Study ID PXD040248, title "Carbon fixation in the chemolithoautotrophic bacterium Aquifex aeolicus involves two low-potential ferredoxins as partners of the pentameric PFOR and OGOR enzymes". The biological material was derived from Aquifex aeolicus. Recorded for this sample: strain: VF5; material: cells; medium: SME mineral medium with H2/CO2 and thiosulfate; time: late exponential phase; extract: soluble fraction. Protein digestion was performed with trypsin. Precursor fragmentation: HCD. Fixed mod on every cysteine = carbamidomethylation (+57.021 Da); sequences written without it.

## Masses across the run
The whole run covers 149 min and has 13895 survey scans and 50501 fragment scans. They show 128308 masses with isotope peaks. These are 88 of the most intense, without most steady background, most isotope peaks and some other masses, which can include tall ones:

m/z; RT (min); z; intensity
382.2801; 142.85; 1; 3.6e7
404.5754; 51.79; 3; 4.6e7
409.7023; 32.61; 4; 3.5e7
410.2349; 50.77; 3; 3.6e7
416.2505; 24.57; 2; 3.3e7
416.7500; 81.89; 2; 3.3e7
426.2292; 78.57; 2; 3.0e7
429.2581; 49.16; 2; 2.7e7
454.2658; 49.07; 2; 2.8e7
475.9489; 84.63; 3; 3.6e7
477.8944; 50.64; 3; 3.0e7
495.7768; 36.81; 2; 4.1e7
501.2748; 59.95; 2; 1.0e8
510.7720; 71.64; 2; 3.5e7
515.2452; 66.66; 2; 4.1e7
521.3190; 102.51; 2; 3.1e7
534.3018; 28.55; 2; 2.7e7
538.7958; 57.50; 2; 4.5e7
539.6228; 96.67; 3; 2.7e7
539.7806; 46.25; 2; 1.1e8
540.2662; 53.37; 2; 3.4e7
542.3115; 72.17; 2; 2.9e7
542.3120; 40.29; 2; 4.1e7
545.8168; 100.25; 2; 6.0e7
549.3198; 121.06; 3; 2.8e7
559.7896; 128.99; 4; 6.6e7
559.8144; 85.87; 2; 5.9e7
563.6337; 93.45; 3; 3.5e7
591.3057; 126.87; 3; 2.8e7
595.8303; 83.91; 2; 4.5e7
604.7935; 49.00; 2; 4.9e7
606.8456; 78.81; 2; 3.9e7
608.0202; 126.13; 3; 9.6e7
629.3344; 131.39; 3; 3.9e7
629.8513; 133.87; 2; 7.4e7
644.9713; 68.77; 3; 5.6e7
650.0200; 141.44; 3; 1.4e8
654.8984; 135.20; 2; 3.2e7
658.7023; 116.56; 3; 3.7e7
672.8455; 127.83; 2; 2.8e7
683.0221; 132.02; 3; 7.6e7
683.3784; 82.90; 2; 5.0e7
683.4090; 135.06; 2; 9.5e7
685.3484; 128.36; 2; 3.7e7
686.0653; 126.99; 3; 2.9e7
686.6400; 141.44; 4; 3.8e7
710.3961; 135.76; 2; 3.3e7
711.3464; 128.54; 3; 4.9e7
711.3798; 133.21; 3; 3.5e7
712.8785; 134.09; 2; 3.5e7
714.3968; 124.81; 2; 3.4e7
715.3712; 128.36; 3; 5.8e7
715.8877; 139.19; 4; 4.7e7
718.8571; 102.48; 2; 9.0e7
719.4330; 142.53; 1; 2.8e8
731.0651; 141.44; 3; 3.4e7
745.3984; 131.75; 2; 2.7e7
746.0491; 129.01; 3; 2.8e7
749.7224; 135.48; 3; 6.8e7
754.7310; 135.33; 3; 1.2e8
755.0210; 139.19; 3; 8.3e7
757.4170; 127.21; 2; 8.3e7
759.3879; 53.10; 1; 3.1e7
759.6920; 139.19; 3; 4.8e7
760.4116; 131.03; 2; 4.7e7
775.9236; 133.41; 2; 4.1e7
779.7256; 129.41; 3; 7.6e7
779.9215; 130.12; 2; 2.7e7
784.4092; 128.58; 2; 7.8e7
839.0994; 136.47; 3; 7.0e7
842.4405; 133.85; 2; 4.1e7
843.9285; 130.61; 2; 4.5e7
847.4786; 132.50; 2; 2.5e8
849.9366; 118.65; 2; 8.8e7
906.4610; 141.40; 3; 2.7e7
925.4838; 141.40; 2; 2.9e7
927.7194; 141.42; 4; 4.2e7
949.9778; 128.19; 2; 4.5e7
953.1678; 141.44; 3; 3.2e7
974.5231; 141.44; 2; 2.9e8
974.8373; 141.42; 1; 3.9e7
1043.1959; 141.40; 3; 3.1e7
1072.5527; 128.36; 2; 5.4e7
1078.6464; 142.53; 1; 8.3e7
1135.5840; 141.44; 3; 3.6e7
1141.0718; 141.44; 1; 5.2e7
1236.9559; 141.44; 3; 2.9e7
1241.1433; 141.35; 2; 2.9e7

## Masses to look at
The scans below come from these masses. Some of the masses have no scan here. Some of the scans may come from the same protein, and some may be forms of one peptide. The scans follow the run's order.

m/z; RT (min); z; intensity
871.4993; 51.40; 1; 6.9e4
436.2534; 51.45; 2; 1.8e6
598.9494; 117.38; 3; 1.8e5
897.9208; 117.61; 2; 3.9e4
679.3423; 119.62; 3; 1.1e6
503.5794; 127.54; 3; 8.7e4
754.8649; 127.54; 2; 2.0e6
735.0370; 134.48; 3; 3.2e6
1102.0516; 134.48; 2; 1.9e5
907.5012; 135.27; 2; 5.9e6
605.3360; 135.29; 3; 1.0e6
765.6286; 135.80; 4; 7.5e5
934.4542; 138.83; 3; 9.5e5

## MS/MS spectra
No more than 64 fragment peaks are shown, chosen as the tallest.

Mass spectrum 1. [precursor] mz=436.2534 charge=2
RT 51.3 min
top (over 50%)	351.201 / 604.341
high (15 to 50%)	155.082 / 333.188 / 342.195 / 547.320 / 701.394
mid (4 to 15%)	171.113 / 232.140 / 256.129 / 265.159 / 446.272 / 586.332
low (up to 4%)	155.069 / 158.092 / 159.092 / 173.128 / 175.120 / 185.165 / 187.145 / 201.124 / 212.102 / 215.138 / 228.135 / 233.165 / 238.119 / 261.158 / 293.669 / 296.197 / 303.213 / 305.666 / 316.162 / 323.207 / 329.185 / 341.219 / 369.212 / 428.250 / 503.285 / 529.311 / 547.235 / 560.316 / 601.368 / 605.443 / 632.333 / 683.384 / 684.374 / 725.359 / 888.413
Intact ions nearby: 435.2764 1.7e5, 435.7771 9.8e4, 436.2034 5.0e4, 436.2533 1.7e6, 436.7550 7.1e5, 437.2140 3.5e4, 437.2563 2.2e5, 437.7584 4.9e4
Peak labels: {"y1": 175.120, "y2": 232.140, "y3": 333.188, "y4": 446.272, "y5": 547.320, "y6": 604.341, "y7": 701.394, "y7++": 351.201, "b2": 171.113, "y1-NH3": 158.092, "y3-NH3": 316.162, "y5-H2O": 529.311, "y5-H2O++": 265.159, "y6-H2O": 586.332, "y6-H2O++": 293.669, "y7-H2O": 683.384, "y7-NH3": 684.374, "y7-H2O++": 342.195, "int. PG": 155.082, "int. TI-CO": 187.145, "int. TI": 215.138, "int. PGT-H2O": 238.119, "int. PGT": 256.129, "int. LPGT": 369.212}
Candidate: GLPGTITGR (99%)
From: Sulfur oxidation protein SoxB (soxB, O67671)

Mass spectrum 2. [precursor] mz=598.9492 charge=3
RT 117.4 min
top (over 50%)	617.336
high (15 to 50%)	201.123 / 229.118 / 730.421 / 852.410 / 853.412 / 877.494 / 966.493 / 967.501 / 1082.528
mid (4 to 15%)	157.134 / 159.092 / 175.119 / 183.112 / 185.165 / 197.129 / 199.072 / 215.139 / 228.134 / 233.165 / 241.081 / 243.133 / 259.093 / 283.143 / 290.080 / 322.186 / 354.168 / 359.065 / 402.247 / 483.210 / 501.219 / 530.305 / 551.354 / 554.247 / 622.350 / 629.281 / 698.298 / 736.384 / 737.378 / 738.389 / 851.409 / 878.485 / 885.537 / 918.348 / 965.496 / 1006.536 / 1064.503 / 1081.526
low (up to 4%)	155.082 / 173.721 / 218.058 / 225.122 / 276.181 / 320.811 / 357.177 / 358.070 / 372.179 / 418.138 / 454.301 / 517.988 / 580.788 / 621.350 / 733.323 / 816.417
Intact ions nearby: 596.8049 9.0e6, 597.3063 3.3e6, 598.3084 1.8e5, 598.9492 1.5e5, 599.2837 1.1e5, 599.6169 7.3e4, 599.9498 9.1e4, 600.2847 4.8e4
Peak labels: {"y1": 175.119, "y3": 402.247, "y4": 530.305, "y5": 617.336, "y6": 730.421, "y7": 877.494, "y8": 1006.536, "b2": 243.133, "b3": 372.179, "b4": 501.219, "b6": 629.281, "b8": 918.348, "b2-H2O": 225.122, "b3-H2O": 354.168, "b4-H2O": 483.210, "b5-H2O": 554.247, "a2": 215.139, "int. IS-H2O": 183.112, "int. IS": 201.123, "int. GC": 218.058, "int. NI": 228.134, "int. EE-H2O": 241.081, "int. EE": 259.093, "int. CE": 290.080, "int. EAGC": 418.138}
Candidate: ELEEAGCEFISQNIR (99%)
From: Sulfur oxidation protein SoxB (soxB, O67671)

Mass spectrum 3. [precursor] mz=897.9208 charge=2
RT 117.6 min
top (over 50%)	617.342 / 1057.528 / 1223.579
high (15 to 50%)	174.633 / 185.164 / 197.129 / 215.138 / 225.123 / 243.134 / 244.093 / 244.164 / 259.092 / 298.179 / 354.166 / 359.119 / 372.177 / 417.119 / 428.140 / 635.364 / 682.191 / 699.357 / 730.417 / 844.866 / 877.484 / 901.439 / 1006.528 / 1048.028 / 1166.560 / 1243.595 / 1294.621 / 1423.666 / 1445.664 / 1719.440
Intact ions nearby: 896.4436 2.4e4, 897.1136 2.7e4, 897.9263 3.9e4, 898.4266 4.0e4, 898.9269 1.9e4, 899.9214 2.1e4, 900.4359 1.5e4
The same neutral mass as scan 2, at another charge and at about the same time. The peaks in common include that scan's b2, b3, y5, y6, y7 and y8.
Peak labels: {"y5": 617.342, "y6": 730.417, "y7": 877.484, "y8": 1006.528, "y9": 1166.560, "y10": 1223.579, "y11": 1294.621, "y12": 1423.666, "b2": 243.134, "b3": 372.177, "b2-H2O": 225.123, "b3-H2O": 354.166, "a2": 215.138, "int. EE": 259.092}
Candidate: ELEEAGCEFISQNIR (99%)
From: Sulfur oxidation protein SoxB (soxB, O67671)

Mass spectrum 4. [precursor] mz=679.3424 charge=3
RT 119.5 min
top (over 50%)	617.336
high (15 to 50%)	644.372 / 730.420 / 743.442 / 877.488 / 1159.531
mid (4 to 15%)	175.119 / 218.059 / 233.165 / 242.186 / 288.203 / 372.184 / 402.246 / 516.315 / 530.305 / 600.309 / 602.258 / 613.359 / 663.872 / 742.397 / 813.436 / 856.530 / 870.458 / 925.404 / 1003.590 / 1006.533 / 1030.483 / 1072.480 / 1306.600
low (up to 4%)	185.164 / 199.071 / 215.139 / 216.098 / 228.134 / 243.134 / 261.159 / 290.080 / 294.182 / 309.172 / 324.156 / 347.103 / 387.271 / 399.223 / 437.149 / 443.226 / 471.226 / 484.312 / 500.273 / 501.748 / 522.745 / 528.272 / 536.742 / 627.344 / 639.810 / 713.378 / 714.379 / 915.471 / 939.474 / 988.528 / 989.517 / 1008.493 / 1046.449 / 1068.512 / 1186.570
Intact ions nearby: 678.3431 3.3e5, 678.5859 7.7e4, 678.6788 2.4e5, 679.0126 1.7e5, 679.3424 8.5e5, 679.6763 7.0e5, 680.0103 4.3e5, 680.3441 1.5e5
Relative to scan 3, the neutral mass is about 241.18 Da heavier. The peaks in common include scan 3's y5, y6, y7 and y8. Shifted by that mass: scan 3's b2 to 484.312 (b4 here), b3 to 613.359 (b5 here).
Peak labels: {"y1": 175.119, "y2": 288.203, "y3": 402.246, "y4": 530.305, "y5": 617.336, "y5++": 309.172, "y6": 730.420, "y7": 877.488, "y8": 1006.533, "b2": 242.186, "b4": 484.312, "b5": 613.359, "b6": 742.397, "b7": 813.436, "b8": 870.458, "b9": 1030.483, "b10": 1159.531, "b11": 1306.600, "y5-NH3": 600.309, "y8-H2O": 988.528, "int. EL-CO": 215.139, "int. SQ": 216.098, "int. GC": 218.059, "int. NI": 228.134, "int. FI-CO": 233.165, "int. EL": 243.134, "int. FI": 261.159, "int. CE": 290.080, "int. GCE": 347.103, "int. CEF": 437.149, "int. ISQN": 443.226, "int. KELE": 500.273}
Candidate: IKELEEAGCEFISQNIR (99%)
From: Sulfur oxidation protein SoxB (soxB, O67671)

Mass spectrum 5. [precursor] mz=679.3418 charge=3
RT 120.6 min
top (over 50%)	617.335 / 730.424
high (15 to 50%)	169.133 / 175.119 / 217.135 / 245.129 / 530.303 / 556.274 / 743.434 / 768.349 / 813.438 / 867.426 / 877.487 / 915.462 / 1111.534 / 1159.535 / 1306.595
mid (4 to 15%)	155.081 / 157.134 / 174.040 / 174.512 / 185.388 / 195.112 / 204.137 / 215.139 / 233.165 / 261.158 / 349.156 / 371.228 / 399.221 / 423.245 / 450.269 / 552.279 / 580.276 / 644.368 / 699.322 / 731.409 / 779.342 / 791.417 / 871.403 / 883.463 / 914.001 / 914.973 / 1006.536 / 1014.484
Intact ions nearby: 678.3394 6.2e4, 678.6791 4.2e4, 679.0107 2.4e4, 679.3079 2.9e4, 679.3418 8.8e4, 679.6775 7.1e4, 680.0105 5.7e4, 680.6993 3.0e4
Same precursor as scan 4. The peaks in common include scan 4's b10, b11, y1, y4, y5, y6, y7 and y8.
Peak labels: {"y1": 175.119, "y4": 530.303, "y5": 617.335, "y6": 730.424, "y7": 877.487, "y8": 1006.536, "b3": 371.228, "b7": 813.438, "b10": 1159.535, "b10++": 580.276, "b11": 1306.595, "y13-NH3++": 768.349, "int. FI-CO": 233.165, "int. FI": 261.158}
Candidate: IKELEEAGCEFISQNIR (99%)
From: Sulfur oxidation protein SoxB (soxB, O67671)

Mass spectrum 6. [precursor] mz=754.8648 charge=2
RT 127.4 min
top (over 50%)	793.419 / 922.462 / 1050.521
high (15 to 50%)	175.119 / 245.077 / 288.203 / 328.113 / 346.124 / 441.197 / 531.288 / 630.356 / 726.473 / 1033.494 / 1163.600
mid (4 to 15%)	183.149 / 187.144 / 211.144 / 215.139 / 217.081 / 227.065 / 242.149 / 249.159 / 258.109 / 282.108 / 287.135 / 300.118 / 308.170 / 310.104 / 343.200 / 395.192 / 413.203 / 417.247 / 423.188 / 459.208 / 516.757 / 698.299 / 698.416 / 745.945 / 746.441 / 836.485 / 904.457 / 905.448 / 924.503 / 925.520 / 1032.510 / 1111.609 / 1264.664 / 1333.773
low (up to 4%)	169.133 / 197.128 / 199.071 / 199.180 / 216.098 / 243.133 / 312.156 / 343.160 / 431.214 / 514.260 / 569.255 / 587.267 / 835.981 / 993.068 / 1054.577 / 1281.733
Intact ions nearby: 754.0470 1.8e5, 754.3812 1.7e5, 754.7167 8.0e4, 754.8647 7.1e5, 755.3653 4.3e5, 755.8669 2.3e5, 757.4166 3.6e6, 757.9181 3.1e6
Peak labels: {"y1": 175.119, "y2": 288.203, "y3": 417.247, "y4": 531.288, "y5": 630.356, "y6": 793.419, "y7": 922.462, "y8": 1050.521, "y9": 1163.600, "b2": 245.077, "b3": 346.124, "b4": 459.208, "b5": 587.267, "y4-NH3": 514.260, "y7-H2O": 904.457, "y8-H2O": 1032.510, "y8-NH3": 1033.494, "y8-H2O++": 516.757, "b2-H2O": 227.065, "b3-H2O": 328.113, "b4-H2O": 441.197, "b5-H2O": 569.255, "b6-H2O": 698.299, "a2": 217.081, "a4": 431.214, "int. TL-CO": 187.144, "int. TL-H2O": 197.128, "int. TL": 215.139, "int. LQ": 242.149, "int. EL": 243.133, "int. QE": 258.109, "int. VNE": 343.160, "int. TLQ": 343.200}
Candidate: EDTLQEYVNELR (99%)
From: Sulfur oxidation protein SoxB (soxB, O67671)

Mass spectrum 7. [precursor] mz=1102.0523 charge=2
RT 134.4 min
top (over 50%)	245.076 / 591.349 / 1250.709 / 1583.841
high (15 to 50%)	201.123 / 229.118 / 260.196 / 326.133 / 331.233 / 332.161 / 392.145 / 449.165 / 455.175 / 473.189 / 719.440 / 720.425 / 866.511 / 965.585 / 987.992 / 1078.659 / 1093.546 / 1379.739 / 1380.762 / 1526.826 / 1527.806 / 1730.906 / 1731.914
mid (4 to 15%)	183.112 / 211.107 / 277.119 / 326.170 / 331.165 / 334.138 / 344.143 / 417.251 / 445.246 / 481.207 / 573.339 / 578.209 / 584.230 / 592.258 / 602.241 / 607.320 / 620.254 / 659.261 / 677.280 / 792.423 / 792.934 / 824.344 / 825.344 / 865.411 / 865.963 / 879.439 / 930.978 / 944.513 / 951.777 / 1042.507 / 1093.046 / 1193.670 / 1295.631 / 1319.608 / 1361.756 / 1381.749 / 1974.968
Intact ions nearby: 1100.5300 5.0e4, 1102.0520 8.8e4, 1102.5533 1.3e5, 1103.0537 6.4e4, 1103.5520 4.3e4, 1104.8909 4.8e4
Peak labels: {"y2": 260.196, "y3": 331.233, "y5": 591.349, "y6": 719.440, "y7": 866.511, "y8": 965.585, "y9": 1078.659, "y10": 1193.670, "y11": 1250.709, "y12": 1379.739, "y13": 1526.826, "y14": 1583.841, "y14++": 792.423, "y15": 1730.906, "y15++": 865.963, "y17": 1974.968, "y17++": 987.992, "b2": 229.118, "b3": 344.143, "b4": 473.189, "b5": 620.254, "b6": 677.280, "b7": 824.344, "y12-H2O": 1361.756, "b2-H2O": 211.107, "b3-H2O": 326.133, "b4-H2O": 455.175, "b5-H2O": 602.241, "b6-H2O": 659.261, "a2": 201.123, "a5": 592.258, "prec-H2O++": 1093.046, "prec-NH3++": 1093.546, "int. DE": 245.076, "int. EF": 277.119, "int. PYA": 332.161, "int. EFG": 334.138, "int. DEF": 392.145, "int. PYAI": 445.246, "int. DEFG": 449.165, "int. EFGF": 481.207, "y15 isotope": 1731.914}
Candidate: EVDEFGFEGDLVFKPYAIK (99%)
From: Sulfur oxidation protein SoxB (soxB, O67671)

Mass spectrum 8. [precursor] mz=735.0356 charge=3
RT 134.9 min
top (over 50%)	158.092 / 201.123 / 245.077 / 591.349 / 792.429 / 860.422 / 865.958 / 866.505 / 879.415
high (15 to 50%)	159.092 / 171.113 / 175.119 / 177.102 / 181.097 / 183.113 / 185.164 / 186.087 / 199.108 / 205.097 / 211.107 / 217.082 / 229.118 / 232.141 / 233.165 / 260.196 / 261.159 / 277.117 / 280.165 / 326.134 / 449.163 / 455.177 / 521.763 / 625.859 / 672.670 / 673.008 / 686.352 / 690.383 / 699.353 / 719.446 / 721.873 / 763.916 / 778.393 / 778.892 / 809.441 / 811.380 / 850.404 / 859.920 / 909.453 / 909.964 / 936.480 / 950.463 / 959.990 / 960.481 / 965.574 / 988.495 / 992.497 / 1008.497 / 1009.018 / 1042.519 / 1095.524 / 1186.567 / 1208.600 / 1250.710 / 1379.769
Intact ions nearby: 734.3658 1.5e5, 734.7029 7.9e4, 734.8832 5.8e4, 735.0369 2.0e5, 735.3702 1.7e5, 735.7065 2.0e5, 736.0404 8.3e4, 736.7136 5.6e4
The same neutral mass as scan 7, at another charge and at about the same time. Recurring here: that scan's y5, y6, y7, y8, y11, y12, y14++ and y15++.
Peak labels: {"y2": 260.196, "y5": 591.349, "y6": 719.446, "y7": 866.505, "y8": 965.574, "y11": 1250.710, "y11++": 625.859, "y12": 1379.769, "y12++": 690.383, "y13++": 763.916, "y14++": 792.429, "y15++": 865.958, "b2": 229.118, "b2-H2O": 211.107, "b3-H2O": 326.134, "b4-H2O": 455.177, "a2": 201.123, "int. DEFG": 449.163}
Candidate: EVDEFGFEGDLVFKPYAIK (99%)
From: Sulfur oxidation protein SoxB (soxB, O67671)

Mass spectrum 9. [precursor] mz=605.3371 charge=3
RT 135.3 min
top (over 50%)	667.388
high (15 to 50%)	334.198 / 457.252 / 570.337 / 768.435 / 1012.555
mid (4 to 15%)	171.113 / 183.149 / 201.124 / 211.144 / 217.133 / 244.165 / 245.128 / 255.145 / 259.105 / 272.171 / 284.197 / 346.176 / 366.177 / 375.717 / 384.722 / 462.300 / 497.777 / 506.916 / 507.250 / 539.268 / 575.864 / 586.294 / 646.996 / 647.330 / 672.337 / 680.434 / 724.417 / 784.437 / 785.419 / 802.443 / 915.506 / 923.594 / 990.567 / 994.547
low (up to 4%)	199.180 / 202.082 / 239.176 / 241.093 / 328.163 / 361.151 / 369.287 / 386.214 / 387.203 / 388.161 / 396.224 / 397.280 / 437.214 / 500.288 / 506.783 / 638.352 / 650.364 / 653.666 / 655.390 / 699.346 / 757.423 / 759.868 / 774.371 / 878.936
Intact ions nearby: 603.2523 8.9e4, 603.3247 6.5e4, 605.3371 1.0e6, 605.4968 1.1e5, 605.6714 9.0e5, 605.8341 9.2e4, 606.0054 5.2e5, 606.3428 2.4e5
Peak labels: {"y2": 272.171, "y3": 386.214, "y4": 457.252, "y5": 570.337, "y6": 667.388, "y6++": 334.198, "y7": 768.435, "y7++": 384.722, "y8": 915.506, "y9": 1012.555, "y9++": 506.783, "b2": 171.113, "b3": 284.197, "b4": 397.280, "b8": 802.443, "y2-NH3": 255.145, "y6-NH3": 650.364, "y7-H2O++": 375.717, "y9-H2O": 994.547, "y9-H2O++": 497.777, "y12-NH3++": 672.337, "b7-NH3": 638.352, "b8-H2O": 784.437, "b8-NH3": 785.419, "a4": 369.287, "int. PI-CO": 183.149, "int. NS": 202.082, "int. PI": 211.144, "int. FP-CO": 217.133, "int. GNS-H2O": 241.093, "int. FP": 245.128, "int. GNS": 259.105, "int. PFT": 346.176, "int. PIAN": 396.224}
Candidate: LGIIGNSFPFTPIANPR (99%)
From: Sulfur oxidation protein SoxB (soxB, O67671)

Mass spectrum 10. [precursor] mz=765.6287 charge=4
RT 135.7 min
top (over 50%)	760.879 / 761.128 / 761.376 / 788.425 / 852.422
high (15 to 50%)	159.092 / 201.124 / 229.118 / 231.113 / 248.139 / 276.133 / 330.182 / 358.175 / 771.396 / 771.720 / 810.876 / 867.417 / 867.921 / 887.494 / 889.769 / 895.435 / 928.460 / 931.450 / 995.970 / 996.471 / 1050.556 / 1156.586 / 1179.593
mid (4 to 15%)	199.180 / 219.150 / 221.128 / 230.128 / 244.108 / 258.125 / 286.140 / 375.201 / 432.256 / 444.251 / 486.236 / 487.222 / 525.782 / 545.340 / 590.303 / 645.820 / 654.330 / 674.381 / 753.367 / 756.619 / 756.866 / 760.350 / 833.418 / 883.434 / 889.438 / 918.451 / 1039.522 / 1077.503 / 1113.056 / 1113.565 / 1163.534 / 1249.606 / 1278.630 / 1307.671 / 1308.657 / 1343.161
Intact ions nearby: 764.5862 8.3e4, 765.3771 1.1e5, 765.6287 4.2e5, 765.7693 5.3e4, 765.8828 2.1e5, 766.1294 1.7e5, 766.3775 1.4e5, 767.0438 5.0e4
Peak labels: {"y3": 432.256, "y4": 545.340, "y5": 674.381, "y6": 788.425, "y7": 887.494, "y7++": 444.251, "y8": 1050.556, "y8++": 525.782, "y9": 1179.593, "y9++": 590.303, "y10": 1307.671, "y10++": 654.330, "y14++": 883.434, "y17++": 1039.522, "y18++": 1113.056, "y19++": 1156.586, "y19+++": 771.396, "y20++": 1249.606, "y20+++": 833.418, "y21+++": 852.422, "y22+++": 895.435, "b2": 276.133, "b3": 375.201, "b23+++": 928.460, "y10-NH3++": 645.820, "b2-H2O": 258.125, "b3-NH3": 358.175, "b4-H2O": 486.236, "b4-NH3": 487.222, "b13-H2O++": 760.350, "b14-H2O++": 810.876, "b15-H2O++": 867.417, "b15-NH3++": 867.921, "b16-H2O++": 931.450, "b17-H2O++": 995.970, "b17-NH3++": 996.471, "b18-H2O++": 1077.503, "a2": 248.139, "prec-H2O++++": 760.879, "prec-NH3++++": 761.128, "int. VE-CO": 201.124, "int. VE": 229.118, "int. GW": 244.108, "int. VEG": 286.140, "imm W": 159.092, "prec-NH3++++ isotope": 761.376, "y18++ isotope": 1113.565}
Candidate: QFVEGWSFGVREDTLQEYVNELREK with an M+1 precursor (99%)
From: Sulfur oxidation protein SoxB (soxB, O67671)

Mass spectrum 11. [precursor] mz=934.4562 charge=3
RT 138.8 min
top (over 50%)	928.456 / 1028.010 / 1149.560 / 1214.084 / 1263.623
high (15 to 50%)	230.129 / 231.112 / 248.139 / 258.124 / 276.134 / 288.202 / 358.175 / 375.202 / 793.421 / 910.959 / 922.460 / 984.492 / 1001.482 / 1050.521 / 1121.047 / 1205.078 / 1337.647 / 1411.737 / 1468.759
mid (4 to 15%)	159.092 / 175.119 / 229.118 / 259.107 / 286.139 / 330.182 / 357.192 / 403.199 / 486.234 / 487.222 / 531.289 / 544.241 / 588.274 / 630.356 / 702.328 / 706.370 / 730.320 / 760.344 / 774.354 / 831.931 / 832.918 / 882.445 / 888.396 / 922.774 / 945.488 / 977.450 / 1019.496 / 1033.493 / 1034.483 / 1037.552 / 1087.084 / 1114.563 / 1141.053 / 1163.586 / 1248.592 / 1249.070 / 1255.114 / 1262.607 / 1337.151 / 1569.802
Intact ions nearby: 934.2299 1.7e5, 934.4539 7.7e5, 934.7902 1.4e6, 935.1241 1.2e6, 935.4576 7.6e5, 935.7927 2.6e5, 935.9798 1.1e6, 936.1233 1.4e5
Compared with scan 6, the neutral mass is about 1292.63 Da heavier. The peaks in common include scan 6's y1, y2, y4, y5, y6, y7 and y8.
Peak labels: {"y1": 175.119, "y2": 288.202, "y4": 531.289, "y5": 630.356, "y6": 793.421, "y7": 922.460, "y8": 1050.521, "y13++": 832.918, "y14++": 882.445, "y15++": 910.959, "y16++": 984.492, "y17++": 1028.010, "y18++": 1121.047, "y19++": 1149.560, "y20++": 1214.084, "y21++": 1263.623, "y22++": 1337.151, "b2": 276.134, "b3": 375.202, "y8-NH3": 1033.493, "y17-NH3++": 1019.496, "y19-NH3++": 1141.053, "y20-H2O++": 1205.078, "y21-NH3++": 1255.114, "b2-H2O": 258.124, "b2-NH3": 259.107, "b3-H2O": 357.192, "b3-NH3": 358.175, "b4-H2O": 486.234, "b4-NH3": 487.222, "b5-NH3": 544.241, "b6-NH3": 730.320, "b13-H2O++": 760.344, "b21-NH3++": 1249.070, "a2": 248.139, "prec-H2O+++": 928.456, "int. VE": 229.118, "int. VEG": 286.139, "imm W": 159.092, "y22++ isotope": 1337.647}
Candidate: QFVEGWSFGVREDTLQEYVNELR (99%)
From: Sulfur oxidation protein SoxB (soxB, O67671)

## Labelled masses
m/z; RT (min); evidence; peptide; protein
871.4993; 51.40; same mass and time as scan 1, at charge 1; GLPGTITGR; soxB
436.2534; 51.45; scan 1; GLPGTITGR; soxB
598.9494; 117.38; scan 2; ELEEAGCEFISQNIR; soxB
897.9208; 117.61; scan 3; ELEEAGCEFISQNIR; soxB
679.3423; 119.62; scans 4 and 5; IKELEEAGCEFISQNIR; soxB
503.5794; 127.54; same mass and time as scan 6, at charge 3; EDTLQEYVNELR; soxB
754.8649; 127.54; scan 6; EDTLQEYVNELR; soxB
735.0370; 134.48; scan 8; EVDEFGFEGDLVFKPYAIK; soxB
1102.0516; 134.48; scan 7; EVDEFGFEGDLVFKPYAIK; soxB
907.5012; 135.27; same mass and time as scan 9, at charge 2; LGIIGNSFPFTPIANPR; soxB
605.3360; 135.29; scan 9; LGIIGNSFPFTPIANPR; soxB
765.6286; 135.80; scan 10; QFVEGWSFGVREDTLQEYVNELREK with an M+1 precursor; soxB
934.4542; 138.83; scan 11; QFVEGWSFGVREDTLQEYVNELR; soxB

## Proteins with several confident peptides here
- Scans 1, 2, 3, 4, 5, 6, 7, 8, 9, 10 and 11: 8 peptides of Sulfur oxidation protein SoxB (soxB, O67671). These scans cover residues 75-83, 190-225 and 232-273 of its 592 residues.